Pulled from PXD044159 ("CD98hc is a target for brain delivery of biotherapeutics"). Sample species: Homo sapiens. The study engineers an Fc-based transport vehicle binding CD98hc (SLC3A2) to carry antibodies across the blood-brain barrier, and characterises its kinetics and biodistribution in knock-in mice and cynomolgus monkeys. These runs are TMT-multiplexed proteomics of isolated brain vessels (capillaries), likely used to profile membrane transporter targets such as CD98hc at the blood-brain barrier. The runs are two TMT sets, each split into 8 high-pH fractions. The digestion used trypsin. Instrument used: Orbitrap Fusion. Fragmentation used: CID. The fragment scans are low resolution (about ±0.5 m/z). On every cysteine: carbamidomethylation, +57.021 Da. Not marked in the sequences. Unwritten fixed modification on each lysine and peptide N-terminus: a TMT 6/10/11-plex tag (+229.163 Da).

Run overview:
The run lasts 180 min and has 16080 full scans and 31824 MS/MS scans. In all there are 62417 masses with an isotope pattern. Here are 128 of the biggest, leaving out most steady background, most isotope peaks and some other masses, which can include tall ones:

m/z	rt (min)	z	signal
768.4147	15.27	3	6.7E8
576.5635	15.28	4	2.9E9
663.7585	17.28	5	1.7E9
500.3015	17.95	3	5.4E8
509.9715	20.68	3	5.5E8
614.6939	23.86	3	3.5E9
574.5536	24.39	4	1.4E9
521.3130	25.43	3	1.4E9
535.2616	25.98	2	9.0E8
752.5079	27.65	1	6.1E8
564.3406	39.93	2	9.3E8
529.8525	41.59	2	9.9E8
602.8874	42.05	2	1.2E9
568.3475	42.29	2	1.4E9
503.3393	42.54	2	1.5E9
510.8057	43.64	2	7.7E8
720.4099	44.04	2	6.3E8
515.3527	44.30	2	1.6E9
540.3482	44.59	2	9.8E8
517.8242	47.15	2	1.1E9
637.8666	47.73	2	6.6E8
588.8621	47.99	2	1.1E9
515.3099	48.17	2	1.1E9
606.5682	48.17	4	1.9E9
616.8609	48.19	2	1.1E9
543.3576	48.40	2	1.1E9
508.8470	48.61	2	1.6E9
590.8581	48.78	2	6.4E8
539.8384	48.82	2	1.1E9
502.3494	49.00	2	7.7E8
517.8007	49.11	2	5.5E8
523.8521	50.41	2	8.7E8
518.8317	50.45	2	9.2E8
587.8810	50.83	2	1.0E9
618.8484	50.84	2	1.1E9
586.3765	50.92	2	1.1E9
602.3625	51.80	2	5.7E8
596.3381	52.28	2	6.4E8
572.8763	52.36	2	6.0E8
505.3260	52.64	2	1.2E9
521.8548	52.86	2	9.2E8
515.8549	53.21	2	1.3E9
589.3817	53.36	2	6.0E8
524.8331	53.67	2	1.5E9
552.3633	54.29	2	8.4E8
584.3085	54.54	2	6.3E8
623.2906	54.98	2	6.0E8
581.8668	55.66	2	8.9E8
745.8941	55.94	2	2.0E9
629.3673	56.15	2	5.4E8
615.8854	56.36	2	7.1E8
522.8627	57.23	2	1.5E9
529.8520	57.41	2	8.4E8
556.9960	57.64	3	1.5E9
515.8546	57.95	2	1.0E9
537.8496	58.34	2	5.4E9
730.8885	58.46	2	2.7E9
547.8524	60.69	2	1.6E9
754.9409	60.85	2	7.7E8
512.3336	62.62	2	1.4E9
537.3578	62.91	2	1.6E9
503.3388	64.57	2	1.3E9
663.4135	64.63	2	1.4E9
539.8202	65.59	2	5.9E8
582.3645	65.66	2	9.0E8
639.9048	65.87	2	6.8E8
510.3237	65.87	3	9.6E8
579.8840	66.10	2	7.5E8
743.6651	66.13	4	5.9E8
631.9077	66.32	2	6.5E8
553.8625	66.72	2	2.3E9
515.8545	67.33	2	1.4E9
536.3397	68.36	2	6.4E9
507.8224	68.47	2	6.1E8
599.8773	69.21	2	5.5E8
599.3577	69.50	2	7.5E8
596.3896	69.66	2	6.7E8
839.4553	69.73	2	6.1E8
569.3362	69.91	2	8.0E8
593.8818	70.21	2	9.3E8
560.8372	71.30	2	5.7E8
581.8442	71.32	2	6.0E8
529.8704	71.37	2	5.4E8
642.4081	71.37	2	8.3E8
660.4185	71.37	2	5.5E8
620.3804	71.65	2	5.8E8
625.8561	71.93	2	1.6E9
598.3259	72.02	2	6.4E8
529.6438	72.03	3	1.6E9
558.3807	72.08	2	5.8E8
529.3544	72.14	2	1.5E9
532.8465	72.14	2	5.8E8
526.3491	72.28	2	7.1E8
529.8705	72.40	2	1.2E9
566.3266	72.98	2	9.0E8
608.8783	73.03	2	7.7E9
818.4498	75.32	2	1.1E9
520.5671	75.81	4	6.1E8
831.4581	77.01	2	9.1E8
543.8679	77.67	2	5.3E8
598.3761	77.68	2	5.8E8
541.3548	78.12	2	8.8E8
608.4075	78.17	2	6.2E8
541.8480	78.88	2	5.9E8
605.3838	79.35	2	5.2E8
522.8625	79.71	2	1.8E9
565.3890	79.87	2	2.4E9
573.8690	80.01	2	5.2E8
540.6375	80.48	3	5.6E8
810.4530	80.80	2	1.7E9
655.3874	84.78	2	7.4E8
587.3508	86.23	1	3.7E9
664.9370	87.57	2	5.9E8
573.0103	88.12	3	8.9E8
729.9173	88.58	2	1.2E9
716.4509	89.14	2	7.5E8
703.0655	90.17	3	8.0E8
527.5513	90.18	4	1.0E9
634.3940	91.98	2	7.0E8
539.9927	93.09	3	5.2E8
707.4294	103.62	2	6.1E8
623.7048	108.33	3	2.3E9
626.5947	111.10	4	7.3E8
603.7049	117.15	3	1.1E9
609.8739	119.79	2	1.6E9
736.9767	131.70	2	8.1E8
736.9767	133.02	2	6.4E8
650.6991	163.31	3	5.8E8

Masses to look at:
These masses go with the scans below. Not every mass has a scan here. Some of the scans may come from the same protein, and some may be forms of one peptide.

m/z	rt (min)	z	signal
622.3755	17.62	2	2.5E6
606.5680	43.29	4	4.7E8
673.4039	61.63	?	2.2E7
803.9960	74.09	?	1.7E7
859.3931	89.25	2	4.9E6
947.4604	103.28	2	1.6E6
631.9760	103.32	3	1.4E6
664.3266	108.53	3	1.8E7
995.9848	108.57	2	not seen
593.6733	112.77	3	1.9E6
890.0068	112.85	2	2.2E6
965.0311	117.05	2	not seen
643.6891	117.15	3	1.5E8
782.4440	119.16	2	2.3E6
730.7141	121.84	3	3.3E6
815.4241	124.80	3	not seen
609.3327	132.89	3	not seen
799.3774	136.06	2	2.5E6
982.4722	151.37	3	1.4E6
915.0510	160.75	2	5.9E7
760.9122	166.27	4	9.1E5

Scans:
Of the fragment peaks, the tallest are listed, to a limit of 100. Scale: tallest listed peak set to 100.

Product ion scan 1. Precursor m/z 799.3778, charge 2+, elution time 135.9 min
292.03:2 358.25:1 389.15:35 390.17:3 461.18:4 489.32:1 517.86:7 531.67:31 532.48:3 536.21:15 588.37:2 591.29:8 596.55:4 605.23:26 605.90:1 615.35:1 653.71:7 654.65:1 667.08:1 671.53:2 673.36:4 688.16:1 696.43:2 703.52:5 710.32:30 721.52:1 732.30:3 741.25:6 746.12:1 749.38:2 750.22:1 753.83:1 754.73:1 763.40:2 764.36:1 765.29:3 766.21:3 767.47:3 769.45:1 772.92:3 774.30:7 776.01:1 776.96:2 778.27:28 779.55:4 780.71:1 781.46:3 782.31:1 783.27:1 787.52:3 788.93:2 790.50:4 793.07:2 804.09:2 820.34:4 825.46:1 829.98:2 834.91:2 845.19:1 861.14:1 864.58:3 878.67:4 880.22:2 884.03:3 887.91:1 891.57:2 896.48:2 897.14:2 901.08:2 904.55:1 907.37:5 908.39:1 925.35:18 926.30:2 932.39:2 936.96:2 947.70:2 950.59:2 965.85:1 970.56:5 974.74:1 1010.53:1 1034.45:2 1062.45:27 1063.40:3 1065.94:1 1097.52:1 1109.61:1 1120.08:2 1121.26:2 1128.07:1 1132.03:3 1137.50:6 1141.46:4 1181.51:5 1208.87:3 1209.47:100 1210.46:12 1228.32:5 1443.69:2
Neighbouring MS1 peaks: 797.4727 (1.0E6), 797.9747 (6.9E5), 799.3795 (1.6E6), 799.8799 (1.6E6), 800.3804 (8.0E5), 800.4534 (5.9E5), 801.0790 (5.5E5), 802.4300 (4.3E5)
Proposed peptide: CAPGYFHFPLC
Confidence: 0.99
Ions assigned: 292.03 y2 | 389.15 y3 | 536.21 y4 | 673.36 y5 | 820.34 y6 | 1137.50 y9 | 390.17 b1 | 461.18 b2 | 778.27 b5 | 925.35 b6 | 1062.45 b7 | 531.67 b7 2+ | 1209.47 b8 | 710.32 b10 2+ | 907.37 b6-H2O | 1181.51 a8 | 605.23 b8 2+ or y10 2+ | 790.50 parent-H2O 2+ | 908.39 b6-H2O M+1 | 926.30 b6 M+1 | 1063.40 b7 M+1 | 1210.46 b8 M+1

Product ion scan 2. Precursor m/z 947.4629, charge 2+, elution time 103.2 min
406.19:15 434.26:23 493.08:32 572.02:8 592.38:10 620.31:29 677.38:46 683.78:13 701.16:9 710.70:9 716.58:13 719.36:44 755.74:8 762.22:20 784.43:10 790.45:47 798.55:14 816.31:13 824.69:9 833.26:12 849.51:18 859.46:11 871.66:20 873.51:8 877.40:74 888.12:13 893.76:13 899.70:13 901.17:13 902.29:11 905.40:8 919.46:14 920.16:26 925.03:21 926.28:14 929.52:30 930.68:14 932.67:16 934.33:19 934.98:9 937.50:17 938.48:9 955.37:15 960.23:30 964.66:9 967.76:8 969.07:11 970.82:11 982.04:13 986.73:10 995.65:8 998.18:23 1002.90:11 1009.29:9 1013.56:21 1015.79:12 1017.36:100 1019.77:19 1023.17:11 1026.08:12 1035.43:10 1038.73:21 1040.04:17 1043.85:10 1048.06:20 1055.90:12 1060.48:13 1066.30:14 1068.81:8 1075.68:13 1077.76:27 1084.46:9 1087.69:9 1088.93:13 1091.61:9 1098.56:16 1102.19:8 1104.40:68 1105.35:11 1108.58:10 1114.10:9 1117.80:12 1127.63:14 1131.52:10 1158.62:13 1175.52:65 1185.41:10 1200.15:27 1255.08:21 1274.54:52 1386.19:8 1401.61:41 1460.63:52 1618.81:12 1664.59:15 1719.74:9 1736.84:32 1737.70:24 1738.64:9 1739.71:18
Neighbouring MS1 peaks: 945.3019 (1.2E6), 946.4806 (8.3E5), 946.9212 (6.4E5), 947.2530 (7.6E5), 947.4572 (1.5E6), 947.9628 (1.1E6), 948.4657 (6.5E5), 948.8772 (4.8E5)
Proposed peptide: GFWGLSPSNPEGCTR
Confidence: 0.99
Ions assigned: 493.08 y4 | 719.36 y6 | 833.26 y7 | 1017.36 y9 | 1104.40 y10 | 1274.54 y12 | 1460.63 y13 | 434.26 b2 | 620.31 b3 | 677.38 b4 | 790.45 b5 | 877.40 b6 | 1175.52 b9 | 1401.61 b11 | 1618.81 b13 | 1719.74 b14 | 816.31 y7-NH3 | 859.46 b6-H2O | 406.19 a2 | 592.38 a3 | 849.51 a6 | 1105.35 y10 M+1

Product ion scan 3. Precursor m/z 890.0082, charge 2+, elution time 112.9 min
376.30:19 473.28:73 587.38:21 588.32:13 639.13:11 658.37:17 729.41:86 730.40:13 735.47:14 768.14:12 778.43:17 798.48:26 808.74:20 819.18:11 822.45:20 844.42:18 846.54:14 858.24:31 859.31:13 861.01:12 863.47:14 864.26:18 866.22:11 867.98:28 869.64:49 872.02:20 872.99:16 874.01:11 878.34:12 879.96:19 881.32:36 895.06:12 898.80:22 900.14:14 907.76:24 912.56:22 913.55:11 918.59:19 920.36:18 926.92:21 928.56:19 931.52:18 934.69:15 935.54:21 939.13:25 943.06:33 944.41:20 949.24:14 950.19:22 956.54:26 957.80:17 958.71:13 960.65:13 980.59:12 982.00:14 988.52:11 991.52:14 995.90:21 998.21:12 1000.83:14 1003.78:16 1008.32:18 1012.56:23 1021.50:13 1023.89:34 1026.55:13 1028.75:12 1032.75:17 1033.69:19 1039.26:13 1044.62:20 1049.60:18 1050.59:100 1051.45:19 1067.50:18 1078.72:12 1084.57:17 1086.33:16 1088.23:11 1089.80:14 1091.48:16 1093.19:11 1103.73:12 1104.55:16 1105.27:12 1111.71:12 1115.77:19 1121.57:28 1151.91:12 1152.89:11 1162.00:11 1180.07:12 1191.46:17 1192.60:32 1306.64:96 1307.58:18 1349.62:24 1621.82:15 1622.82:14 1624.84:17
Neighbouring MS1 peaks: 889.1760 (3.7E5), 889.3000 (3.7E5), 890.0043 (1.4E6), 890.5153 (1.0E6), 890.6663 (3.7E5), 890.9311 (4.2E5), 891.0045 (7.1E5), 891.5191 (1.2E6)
Proposed peptide: SLGTFSLDAANPK
Confidence: 0.99
Ions assigned: 376.30 y1 | 473.28 y2 | 587.38 y3 | 658.37 y4 | 729.41 y5 | 844.42 y6 | 1044.62 y8 | 1349.62 y11 | 588.32 b4 | 735.47 b5 | 822.45 b6 | 935.54 b7 | 1050.59 b8 | 1121.57 b9 | 1192.60 b10 | 1306.64 b11 | 1026.55 y8-H2O | 881.32 parent-H2O 2+ | 730.40 y5 M+1 | 1051.45 b8 M+1 | 1307.58 b11 M+1

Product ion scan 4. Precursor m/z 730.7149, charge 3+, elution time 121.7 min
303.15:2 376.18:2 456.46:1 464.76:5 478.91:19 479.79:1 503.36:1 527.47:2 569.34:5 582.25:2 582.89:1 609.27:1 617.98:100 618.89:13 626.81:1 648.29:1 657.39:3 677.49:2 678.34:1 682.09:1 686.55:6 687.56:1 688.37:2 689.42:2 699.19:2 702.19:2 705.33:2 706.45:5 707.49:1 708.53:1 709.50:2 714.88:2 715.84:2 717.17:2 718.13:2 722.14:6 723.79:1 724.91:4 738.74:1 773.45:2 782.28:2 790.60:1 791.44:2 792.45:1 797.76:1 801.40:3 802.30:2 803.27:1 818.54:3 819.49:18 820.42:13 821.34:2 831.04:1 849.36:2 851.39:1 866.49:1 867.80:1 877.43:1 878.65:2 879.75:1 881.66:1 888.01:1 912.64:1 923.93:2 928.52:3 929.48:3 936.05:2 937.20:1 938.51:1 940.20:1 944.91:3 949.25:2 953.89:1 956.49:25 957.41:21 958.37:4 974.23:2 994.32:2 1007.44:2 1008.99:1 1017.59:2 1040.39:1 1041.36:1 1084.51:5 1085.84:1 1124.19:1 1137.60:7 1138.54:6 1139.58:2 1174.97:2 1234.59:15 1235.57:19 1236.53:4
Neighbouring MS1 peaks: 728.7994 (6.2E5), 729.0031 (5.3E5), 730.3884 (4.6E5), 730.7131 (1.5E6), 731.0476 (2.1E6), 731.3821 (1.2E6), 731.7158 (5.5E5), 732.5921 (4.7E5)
Proposed peptide: AGGGFSLHPPYFNLAEGAR
Confidence: 0.99
Ions assigned: 1137.60 y10 | 569.34 y10 2+ | 1234.59 y11 | 617.98 y11 2+ | 686.55 y12 2+ | 706.45 b6 | 819.49 b7 | 956.49 b8 | 478.91 b8 2+ | 527.47 b9 2+ | 657.39 b11 2+ | 801.40 b7-H2O | 928.52 a8 | 707.49 b6 M+1 | 1138.54 y10 M+1

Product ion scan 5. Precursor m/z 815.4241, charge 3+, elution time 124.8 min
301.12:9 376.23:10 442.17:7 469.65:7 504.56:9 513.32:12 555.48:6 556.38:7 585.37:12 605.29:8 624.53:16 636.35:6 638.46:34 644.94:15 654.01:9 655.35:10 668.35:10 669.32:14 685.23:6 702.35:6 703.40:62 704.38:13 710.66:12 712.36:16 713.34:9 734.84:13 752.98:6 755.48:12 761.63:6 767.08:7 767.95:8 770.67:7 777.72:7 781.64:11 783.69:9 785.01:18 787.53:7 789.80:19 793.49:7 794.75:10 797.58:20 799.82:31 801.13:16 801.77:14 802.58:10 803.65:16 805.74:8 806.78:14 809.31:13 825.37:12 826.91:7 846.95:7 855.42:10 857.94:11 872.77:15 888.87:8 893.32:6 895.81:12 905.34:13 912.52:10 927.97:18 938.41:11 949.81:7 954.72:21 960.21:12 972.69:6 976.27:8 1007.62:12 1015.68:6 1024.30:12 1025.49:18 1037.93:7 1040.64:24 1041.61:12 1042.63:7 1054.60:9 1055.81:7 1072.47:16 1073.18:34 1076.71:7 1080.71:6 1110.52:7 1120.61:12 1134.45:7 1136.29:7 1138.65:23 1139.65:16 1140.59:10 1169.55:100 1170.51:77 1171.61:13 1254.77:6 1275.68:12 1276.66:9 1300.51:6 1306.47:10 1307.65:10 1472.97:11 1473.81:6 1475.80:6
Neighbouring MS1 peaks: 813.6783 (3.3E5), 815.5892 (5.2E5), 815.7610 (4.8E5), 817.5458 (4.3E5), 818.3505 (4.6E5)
Proposed peptide: APQQ(+0.98)GLLSLHPCLYSTLCR
Confidence: 0.70
Alternatives: APQ(+0.98)QGLLSLHPCLYSTLCR (prob. 0.30)
These differ only in where the modification sits.
Ions assigned (first sequence): 636.35 y5 | 912.52 y7 | 1072.47 y8 | 1169.55 y9 | 585.37 y9 2+ | 1306.47 y10 | 654.01 y10 2+ | 710.66 y11 2+ | 960.21 y16 2+ | 1024.30 y17 2+ | 301.12 b1 | 655.35 b4 | 712.36 b5 | 825.37 b6 | 938.41 b7 | 1025.49 b8 | 1138.65 b9 | 1275.68 b10 | 638.46 b10 2+ | 767.08 b12 2+ | 644.94 y10-H2O 2+ | 1007.62 b8-H2O | 1120.61 b9-H2O | 713.34 b5 M+1 | 1139.65 b9 M+1 | 1170.51 y9 M+1 | 1276.66 b10 M+1 | 1307.65 y10 M+1

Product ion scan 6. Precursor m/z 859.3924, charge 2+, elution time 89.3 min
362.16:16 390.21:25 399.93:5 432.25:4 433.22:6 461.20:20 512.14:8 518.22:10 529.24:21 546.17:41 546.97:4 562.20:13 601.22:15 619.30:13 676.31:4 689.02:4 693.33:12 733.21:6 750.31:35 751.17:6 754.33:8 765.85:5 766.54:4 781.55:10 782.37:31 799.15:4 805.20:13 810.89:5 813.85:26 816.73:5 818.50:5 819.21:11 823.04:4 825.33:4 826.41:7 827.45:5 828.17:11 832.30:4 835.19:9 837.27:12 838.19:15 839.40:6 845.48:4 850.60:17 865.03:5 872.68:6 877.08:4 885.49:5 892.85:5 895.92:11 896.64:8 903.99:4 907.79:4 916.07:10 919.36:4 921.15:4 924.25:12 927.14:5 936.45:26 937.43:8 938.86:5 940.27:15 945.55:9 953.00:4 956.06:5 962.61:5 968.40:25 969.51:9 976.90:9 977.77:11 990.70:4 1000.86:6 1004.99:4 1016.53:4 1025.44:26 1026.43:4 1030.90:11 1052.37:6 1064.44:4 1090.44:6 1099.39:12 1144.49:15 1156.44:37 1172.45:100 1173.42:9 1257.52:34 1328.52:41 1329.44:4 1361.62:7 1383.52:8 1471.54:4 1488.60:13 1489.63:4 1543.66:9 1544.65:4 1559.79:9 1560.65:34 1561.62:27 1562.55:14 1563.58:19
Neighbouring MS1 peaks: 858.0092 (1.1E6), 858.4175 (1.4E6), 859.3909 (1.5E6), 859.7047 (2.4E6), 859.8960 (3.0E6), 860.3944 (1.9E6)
Proposed peptide: CATGYWGFPNCR
Confidence: 0.99
Ions assigned: 546.17 y4 | 693.33 y5 | 750.31 y6 | 936.45 y7 | 1099.39 y8 | 1156.44 y9 | 1257.52 y10 | 1328.52 y11 | 390.21 b1 | 461.20 b2 | 562.20 b3 | 619.30 b4 | 782.37 b5 | 968.40 b6 | 1025.44 b7 | 1172.45 b8 | 1383.52 b10 | 1543.66 b11 | 529.24 y4-NH3 | 676.31 y5-NH3 | 733.21 y6-NH3 | 919.36 y7-NH3 | 601.22 b4-H2O | 362.16 a1 | 433.22 a2 | 754.33 a5 | 1144.49 a8 | 850.60 parent-H2O 2+ | 751.17 y6 M+1 | 937.43 y7 M+1 | 969.51 b6 M+1 | 1026.43 b7 M+1 | 1173.42 b8 M+1 | 1329.44 y11 M+1 | 1544.65 b11 M+1

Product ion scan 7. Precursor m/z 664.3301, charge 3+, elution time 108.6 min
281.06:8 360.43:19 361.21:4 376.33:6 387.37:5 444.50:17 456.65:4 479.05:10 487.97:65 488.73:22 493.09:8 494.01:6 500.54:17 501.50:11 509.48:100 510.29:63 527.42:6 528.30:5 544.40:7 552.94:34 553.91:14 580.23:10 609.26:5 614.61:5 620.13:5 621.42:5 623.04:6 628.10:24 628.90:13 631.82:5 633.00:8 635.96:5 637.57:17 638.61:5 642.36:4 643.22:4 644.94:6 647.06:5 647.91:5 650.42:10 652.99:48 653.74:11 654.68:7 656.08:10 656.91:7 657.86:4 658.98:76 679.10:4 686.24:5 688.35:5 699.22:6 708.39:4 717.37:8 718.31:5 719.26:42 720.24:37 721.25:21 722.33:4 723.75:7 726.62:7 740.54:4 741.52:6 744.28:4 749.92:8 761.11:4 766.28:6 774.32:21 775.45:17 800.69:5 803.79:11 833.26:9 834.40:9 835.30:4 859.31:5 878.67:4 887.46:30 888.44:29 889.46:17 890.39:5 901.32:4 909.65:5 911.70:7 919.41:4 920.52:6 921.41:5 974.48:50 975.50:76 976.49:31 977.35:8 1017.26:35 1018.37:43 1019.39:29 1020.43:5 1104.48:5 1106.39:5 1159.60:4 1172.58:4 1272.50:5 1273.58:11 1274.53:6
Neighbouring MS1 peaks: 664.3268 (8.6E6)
Against scan 2, this peptide measures about 97.06 Da heavier. Shared peaks include scan 2's y4, y6, y7, y9 and y10. Shifted by that mass: that scan's b3 to 717.37 (b4 here), b4 to 774.32 (b5 here), b5 to 887.46 (b6 here), b6 to 974.48 (b7 here).
Proposed peptide: PGFWGLSPSNPEGCTR
Confidence: 0.90
Ions assigned: 493.09 y4 | 719.26 y6 | 833.26 y7 | 1017.26 y9 | 509.48 y9 2+ | 1104.48 y10 | 552.94 y10 2+ | 609.26 y11 2+ | 717.37 b4 | 774.32 b5 | 887.46 b6 | 974.48 b7 | 487.97 b7 2+ | 580.23 b9 2+ | 749.92 b12 2+ | 718.31 b4 M+1

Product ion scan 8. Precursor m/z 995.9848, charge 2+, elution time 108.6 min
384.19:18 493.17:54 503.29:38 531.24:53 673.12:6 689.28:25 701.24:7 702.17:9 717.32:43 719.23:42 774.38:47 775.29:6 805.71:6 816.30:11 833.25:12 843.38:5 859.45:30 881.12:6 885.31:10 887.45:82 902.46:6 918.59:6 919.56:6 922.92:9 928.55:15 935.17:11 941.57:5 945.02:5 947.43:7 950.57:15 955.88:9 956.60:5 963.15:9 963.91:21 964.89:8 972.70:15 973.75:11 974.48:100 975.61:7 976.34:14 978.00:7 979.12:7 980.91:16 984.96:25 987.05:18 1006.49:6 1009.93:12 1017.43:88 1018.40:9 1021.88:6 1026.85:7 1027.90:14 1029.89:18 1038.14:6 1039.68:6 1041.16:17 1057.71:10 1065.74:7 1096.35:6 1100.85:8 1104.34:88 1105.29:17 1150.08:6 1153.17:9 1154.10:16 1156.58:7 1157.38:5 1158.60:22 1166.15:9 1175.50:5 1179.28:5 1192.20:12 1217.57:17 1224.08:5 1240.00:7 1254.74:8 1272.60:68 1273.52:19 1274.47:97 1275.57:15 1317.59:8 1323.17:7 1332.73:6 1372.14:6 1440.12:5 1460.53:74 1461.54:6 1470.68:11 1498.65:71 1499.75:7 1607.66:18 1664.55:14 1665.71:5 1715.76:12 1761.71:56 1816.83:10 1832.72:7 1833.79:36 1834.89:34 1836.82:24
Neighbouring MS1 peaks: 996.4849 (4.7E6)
The same neutral mass as scan 7, in a different charge state and at about the same time. Recurring here: that scan's b5, b6, b7, y4, y6, y7, y9 and y10.
Proposed peptide: PGFWGLSPSNPEGCTR
Confidence: 0.99
Ions assigned: 493.17 y4 | 719.23 y6 | 833.25 y7 | 1017.43 y9 | 1104.34 y10 | 1217.57 y11 | 1274.47 y12 | 1460.53 y13 | 1607.66 y14 | 1664.55 y15 | 384.19 b2 | 531.24 b3 | 717.32 b4 | 774.38 b5 | 887.45 b6 | 974.48 b7 | 1158.60 b9 | 1272.60 b10 | 1498.65 b12 | 1715.76 b14 | 1816.83 b15 | 701.24 y6-H2O | 702.17 y6-NH3 | 816.30 y7-NH3 | 902.46 y8-H2O | 956.60 b7-H2O | 503.29 a3 | 689.28 a4 | 859.45 a6 | 1470.68 a12 | 987.05 parent-H2O 2+ | 775.29 b5 M+1 | 975.61 b7 M+1 | 1018.40 y9 M+1 | 1105.29 y10 M+1 | 1273.52 b10 M+1 | 1275.57 y12 M+1 | 1461.54 y13 M+1 | 1499.75 b12 M+1 | 1665.71 y15 M+1

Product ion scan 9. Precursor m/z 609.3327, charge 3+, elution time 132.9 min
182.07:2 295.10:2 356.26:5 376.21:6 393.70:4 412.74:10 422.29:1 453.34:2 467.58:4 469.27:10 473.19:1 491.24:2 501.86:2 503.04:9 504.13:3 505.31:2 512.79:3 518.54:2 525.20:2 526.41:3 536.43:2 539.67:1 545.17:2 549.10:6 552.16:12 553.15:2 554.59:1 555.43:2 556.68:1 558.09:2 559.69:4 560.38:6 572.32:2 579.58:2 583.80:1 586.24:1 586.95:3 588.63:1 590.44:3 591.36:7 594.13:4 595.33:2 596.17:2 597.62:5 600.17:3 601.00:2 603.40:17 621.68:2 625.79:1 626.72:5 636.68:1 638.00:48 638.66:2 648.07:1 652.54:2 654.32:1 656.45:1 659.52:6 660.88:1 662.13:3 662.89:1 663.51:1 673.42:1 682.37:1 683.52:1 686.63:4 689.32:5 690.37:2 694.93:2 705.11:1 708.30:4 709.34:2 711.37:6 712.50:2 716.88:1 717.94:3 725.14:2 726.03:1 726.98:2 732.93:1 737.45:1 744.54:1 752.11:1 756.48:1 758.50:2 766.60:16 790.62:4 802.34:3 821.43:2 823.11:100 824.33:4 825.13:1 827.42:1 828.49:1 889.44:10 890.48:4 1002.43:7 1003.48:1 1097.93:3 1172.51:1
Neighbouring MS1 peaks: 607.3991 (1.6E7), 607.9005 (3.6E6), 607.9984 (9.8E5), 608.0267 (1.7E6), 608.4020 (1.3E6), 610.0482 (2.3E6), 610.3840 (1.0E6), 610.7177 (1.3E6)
Proposed peptide: APQQGLLSLHPCLY
Confidence: 0.99
Ions assigned: 295.10 y2 | 552.16 y4 | 689.32 y5 | 802.34 y6 | 889.44 y7 | 1002.43 y8 | 501.86 y8 2+ | 586.95 y10 2+ | 526.41 b3 | 711.37 b5 | 412.74 b6 2+ | 469.27 b7 2+ | 512.79 b8 2+ | 638.00 b10 2+ | 686.63 b11 2+ | 766.60 b12 2+ | 823.11 b13 2+ | 603.40 parent-H2O 3+ | 553.15 y4 M+1 | 690.37 y5 M+1 | 712.50 b5 M+1 | 890.48 y7 M+1 | 1003.48 y8 M+1

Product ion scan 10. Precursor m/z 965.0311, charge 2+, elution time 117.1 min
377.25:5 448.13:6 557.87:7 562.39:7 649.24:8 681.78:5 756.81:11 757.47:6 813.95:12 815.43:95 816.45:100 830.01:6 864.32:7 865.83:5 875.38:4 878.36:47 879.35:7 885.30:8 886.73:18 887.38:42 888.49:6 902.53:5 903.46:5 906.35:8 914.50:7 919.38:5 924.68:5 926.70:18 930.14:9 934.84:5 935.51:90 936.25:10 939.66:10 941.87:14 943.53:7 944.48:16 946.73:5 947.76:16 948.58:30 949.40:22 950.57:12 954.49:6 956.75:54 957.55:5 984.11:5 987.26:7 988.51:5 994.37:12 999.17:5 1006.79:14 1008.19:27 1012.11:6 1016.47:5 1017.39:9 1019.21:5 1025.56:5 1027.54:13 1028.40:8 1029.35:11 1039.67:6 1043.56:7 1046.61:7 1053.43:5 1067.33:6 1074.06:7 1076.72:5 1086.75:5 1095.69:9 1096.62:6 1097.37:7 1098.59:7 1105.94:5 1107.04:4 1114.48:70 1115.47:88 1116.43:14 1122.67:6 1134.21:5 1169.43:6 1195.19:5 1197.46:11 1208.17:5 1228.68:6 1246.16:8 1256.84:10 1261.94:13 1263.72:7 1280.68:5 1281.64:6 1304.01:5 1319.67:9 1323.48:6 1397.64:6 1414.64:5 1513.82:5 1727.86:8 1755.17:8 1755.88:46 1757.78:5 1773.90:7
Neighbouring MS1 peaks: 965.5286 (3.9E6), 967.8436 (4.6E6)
Proposed peptide: FANSPRPDLWVLER
Confidence: 0.99
Ions assigned: 815.43 y6 | 1027.54 y8 | 1280.68 y10 | 377.25 b1 | 448.13 b2 | 562.39 b3 | 649.24 b4 | 902.53 b6 | 1114.48 b8 | 756.81 b11 2+ | 878.36 b13 2+ | 1263.72 y10-NH3 | 885.30 b6-NH3 | 1097.37 b8-NH3 | 1028.40 y8 M+1

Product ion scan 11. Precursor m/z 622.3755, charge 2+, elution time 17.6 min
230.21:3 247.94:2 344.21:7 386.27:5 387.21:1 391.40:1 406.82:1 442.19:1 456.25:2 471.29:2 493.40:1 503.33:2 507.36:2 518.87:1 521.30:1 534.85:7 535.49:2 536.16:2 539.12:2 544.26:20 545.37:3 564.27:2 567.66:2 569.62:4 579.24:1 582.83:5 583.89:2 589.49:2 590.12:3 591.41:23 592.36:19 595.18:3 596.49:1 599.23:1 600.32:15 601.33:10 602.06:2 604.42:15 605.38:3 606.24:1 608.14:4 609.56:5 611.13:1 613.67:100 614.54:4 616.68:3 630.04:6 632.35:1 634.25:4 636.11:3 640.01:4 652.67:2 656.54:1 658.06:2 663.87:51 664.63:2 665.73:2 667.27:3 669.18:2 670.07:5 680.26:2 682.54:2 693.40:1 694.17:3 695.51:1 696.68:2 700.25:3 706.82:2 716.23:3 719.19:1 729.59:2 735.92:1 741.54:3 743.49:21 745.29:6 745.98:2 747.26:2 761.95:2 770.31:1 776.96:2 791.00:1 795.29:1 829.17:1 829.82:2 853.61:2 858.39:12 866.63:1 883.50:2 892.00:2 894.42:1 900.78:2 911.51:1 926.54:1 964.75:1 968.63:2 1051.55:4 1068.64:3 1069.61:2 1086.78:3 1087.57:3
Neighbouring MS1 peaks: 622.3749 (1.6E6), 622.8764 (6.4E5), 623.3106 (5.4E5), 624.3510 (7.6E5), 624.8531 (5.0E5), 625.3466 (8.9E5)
Proposed peptide: RLGGQAVGTR
Confidence: 0.99
Ions assigned: 503.33 y5 | 745.29 y8 | 858.39 y9 | 386.27 b1 | 741.54 b5 | 968.63 b8 | 1051.55 b9-H2O | 613.67 parent-H2O 2+ | 387.21 b1 M+1

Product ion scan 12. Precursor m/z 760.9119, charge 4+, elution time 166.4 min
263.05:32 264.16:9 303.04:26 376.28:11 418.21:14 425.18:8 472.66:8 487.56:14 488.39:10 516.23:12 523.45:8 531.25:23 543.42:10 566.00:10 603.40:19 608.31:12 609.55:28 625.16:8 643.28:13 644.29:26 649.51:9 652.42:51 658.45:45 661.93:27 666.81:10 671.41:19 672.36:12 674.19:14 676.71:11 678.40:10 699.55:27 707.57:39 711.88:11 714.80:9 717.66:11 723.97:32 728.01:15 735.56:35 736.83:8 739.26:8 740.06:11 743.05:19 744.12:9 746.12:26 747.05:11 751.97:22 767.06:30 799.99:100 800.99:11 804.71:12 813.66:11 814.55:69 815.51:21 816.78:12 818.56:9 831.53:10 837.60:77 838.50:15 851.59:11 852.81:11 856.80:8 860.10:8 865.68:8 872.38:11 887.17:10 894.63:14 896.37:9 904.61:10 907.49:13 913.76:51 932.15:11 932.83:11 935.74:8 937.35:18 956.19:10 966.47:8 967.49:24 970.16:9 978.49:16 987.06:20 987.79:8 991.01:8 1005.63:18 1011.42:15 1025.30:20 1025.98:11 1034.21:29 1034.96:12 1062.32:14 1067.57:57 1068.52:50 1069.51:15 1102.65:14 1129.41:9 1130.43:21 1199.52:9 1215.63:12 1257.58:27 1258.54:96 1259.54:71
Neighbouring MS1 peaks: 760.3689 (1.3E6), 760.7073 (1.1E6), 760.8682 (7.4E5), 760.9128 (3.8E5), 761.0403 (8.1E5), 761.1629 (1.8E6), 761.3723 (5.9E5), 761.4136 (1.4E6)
Proposed peptide: YAFLLHGYQPAHPTFPVEVLIN(+0.98)AGR
Confidence: 0.98
Ions assigned: 303.04 y3 | 418.21 y4 | 531.25 y5 | 644.29 y6 | 872.38 y8 | 1068.52 y10 | 1215.63 y11 | 707.57 y13 2+ | 1005.63 y18 2+ | 1034.21 y19 2+ | 1102.65 y20 2+ | 735.56 y20 3+ | 516.23 b7 2+ | 661.93 b9 2+ | 814.55 b12 2+ | 987.06 b15 2+ | 723.97 b17 3+ | 1199.52 b19 2+ | 799.99 b19 3+ | 736.83 b11-H2O 2+ | 658.45 b15 3+ or y12 2+ | 837.60 b20 3+ or b5 | 860.10 y16 2+ or y23 3+ | 913.76 b14 2+ or b22 3+ | 1069.51 y10 M+1

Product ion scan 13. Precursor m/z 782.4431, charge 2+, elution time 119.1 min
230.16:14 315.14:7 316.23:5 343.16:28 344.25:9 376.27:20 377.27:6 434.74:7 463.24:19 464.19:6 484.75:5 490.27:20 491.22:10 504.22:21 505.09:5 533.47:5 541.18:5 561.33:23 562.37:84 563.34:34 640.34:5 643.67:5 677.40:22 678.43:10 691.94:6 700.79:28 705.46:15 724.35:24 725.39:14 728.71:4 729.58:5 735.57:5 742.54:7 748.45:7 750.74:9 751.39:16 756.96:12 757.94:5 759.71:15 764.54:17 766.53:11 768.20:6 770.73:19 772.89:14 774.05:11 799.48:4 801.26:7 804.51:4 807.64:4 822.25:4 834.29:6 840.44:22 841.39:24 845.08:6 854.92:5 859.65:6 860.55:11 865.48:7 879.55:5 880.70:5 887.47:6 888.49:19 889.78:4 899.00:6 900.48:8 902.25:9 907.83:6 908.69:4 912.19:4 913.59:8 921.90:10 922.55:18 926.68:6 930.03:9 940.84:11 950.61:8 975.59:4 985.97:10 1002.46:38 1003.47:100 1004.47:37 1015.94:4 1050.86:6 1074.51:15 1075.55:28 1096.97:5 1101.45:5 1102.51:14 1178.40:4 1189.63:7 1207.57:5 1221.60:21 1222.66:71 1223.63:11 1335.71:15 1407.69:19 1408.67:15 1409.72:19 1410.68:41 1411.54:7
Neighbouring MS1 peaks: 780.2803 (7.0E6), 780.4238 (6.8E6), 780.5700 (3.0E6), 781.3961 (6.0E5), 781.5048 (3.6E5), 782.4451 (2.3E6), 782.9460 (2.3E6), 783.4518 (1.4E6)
Proposed peptide: IFAYYDVSK
Confidence: 0.99
Ions assigned: 376.27 y1 | 463.24 y2 | 562.37 y3 | 677.40 y4 | 840.44 y5 | 1003.47 y6 | 1074.51 y7 | 1221.60 y8 | 343.16 b1 | 490.27 b2 | 561.33 b3 | 724.35 b4 | 887.47 b5 | 1002.46 b6 | 1101.45 b7 | 315.14 a1 | 533.47 a3 | 377.27 y1 M+1 | 464.19 y2 M+1 | 563.34 y3 M+1 | 678.43 y4 M+1 | 725.39 b4 M+1 | 1004.47 y6 M+1

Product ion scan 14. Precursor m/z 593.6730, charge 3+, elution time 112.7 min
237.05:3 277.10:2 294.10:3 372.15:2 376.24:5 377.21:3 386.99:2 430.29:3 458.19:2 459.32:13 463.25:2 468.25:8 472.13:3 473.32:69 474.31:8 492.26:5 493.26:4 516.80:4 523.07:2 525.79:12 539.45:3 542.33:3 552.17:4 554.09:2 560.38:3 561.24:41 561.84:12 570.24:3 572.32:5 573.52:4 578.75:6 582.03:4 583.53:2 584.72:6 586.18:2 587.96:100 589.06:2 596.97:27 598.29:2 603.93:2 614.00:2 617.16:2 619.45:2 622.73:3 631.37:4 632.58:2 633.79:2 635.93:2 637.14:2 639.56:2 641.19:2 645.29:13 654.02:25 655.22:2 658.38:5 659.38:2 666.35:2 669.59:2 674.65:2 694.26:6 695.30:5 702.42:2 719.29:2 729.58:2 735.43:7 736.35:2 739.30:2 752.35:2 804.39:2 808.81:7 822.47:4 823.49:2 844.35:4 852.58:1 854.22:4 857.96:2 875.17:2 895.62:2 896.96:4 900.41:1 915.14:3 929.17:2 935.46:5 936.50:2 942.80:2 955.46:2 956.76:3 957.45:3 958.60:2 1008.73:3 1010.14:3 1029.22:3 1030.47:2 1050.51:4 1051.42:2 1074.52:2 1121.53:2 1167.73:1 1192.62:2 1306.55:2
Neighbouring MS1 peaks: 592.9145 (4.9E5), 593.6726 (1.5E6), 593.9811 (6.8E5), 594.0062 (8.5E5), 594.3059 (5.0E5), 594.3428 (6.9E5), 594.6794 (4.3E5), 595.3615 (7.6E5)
Same neutral mass as scan 3, in a different charge state and at about the same time. Shared peaks include that scan's b7, b8, b9, b10, y1, y2, y4 and y6.
Proposed peptide: SLGTFSLDAANPK
Confidence: 0.99
Ions assigned: 376.24 y1 | 473.32 y2 | 658.38 y4 | 844.35 y6 | 957.45 y7 | 430.29 b2 | 735.43 b5 | 822.47 b6 | 935.46 b7 | 468.25 b7 2+ | 1050.51 b8 | 525.79 b8 2+ | 1121.53 b9 | 561.24 b9 2+ | 1192.62 b10 | 596.97 b10 2+ | 654.02 b11 2+ | 804.39 b6-H2O | 560.38 a4 | 459.32 a3 or b7-H2O 2+ | 645.29 b11-H2O 2+ or b11-NH3 2+ | 474.31 y2 M+1 | 659.38 y4 M+1 | 736.35 b5 M+1 | 823.49 b6 M+1 | 936.50 b7 M+1 | 958.60 y7 M+1 | 1051.42 b8 M+1

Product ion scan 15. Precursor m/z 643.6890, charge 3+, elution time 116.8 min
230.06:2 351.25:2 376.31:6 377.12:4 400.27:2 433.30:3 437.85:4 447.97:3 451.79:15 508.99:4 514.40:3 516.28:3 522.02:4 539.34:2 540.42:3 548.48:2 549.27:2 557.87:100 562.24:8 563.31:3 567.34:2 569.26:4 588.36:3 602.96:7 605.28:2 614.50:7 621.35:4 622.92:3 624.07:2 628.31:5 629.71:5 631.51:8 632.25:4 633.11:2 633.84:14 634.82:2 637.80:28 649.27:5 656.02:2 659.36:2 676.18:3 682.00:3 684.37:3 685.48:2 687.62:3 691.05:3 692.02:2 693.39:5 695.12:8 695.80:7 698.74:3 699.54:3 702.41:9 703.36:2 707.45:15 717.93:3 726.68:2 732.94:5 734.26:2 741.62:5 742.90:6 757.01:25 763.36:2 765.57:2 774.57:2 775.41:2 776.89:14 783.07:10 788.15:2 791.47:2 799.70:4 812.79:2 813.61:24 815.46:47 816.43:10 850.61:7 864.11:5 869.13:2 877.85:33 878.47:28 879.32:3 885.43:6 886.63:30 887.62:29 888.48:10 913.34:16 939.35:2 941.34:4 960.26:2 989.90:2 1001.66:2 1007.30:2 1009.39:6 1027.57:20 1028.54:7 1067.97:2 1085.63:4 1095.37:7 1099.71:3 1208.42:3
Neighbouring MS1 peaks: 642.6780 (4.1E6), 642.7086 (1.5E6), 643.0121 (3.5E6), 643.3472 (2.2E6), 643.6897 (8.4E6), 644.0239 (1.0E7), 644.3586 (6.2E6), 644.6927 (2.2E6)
Same neutral mass as scan 10, in a different charge state and at about the same time. Recurring here: scan 10's b3, b4, b11 2+, y6 and y8.
Proposed peptide: FANSPRPDLWVLER
Confidence: 0.99
Ions assigned: 516.28 y4 | 702.41 y5 | 815.46 y6 | 1027.57 y8 | 776.89 y13 2+ | 562.24 b3 | 649.27 b4 | 451.79 b6 2+ | 557.87 b8 2+ | 707.45 b10 2+ | 757.01 b11 2+ | 813.61 b12 2+ | 877.85 b13 2+ | 637.80 parent-H2O 3+ | 563.31 b3 M+1 | 703.36 y5 M+1 | 816.43 y6 M+1 | 1028.54 y8 M+1

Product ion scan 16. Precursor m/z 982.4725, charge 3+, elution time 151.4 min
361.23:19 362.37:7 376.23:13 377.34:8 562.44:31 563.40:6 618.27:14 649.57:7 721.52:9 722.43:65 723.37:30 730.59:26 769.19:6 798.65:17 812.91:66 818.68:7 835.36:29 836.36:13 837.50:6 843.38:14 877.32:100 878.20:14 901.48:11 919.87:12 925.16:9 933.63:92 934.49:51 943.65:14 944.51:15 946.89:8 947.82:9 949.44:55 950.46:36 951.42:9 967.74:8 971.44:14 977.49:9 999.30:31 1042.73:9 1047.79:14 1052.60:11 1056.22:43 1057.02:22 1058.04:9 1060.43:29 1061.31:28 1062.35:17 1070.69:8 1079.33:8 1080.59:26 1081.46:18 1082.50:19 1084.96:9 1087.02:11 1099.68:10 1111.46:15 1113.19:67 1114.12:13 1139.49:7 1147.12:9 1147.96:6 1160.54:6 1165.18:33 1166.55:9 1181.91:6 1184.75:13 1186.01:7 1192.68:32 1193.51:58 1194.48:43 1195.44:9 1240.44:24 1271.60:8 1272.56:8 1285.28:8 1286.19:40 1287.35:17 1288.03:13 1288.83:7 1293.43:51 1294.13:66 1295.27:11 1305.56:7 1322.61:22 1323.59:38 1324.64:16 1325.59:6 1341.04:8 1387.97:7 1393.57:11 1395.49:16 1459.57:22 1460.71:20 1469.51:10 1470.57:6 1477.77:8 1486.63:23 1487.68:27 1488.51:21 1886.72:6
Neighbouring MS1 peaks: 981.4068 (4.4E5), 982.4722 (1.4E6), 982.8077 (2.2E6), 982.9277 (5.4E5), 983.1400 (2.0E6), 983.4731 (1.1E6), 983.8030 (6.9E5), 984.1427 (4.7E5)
Proposed peptide: MPCPQGCPESLHELMNLCWK
Confidence: 0.99
Ions assigned: 376.23 y1 | 562.44 y2 | 722.43 y3 | 835.36 y4 | 949.44 y5 | 1080.59 y6 | 1193.51 y7 | 1322.61 y8 | 1459.57 y9 | 730.59 y9 2+ | 943.65 y13 2+ | 1293.43 y19 2+ | 361.23 b1 | 618.27 b3 | 843.38 b5 | 1060.43 b7 | 1486.63 b11 | 877.32 b13 2+ | 933.63 b14 2+ | 999.30 b15 2+ | 1056.22 b16 2+ | 1192.68 b18 2+ | 1305.56 y8-NH3 | 1139.49 b8-H2O | 563.40 y2 M+1 | 723.37 y3 M+1 | 836.36 y4 M+1 | 950.46 y5 M+1 | 1081.46 y6 M+1 | 1194.48 y7 M+1 | 1460.71 y9 M+1 | 1487.68 b11 M+1

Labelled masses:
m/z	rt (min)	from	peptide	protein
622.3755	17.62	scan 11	RLGGQAVGTR	LAMA5
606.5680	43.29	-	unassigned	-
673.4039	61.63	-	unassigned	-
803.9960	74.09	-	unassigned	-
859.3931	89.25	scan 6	CATGYWGFPNCR	LAMA5
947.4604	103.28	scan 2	GFWGLSPSNPEGCTR	LAMA5
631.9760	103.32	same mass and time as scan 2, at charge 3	GFWGLSPSNPEGCTR	LAMA5
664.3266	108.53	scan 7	PGFWGLSPSNPEGCTR	LAMA5
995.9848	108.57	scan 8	PGFWGLSPSNPEGCTR	LAMA5
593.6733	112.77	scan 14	SLGTFSLDAANPK	LAMA5
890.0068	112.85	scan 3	SLGTFSLDAANPK	LAMA5
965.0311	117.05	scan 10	FANSPRPDLWVLER	LAMA5 (or a close relative)
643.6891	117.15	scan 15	FANSPRPDLWVLER	LAMA5 (or a close relative)
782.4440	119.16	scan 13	IFAYYDVSK	SCGN
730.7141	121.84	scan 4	AGGGFSLHPPYFNLAEGAR	LAMA5
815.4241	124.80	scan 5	APQQ(+0.98)GLLSLHPCLYSTLCR (site uncertain)	LAMA5
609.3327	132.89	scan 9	APQQGLLSLHPCLY	LAMA5
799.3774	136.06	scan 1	CAPGYFHFPLC	LAMA5
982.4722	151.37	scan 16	MPCPQGCPESLHELMNLCWK	YES1
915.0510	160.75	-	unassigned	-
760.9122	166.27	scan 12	YAFLLHGYQPAHPTFPVEVLIN(+0.98)AGR	LAMA5

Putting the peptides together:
- Scans 1, 2, 3, 4, 5, 6, 7, 8, 9, 10, 11, 12, 14 and 15: 11 peptides of Laminin subunit alpha-5 (LAMA5, O15230). These scans cover residues 39-57, 161-174, 574-584, 760-775, 1134-1152, 1299-1323, 1471-1482, 1611-1623 and 2249-2258 of its 3695 residues. 1 of the peptides could also come from a close relative.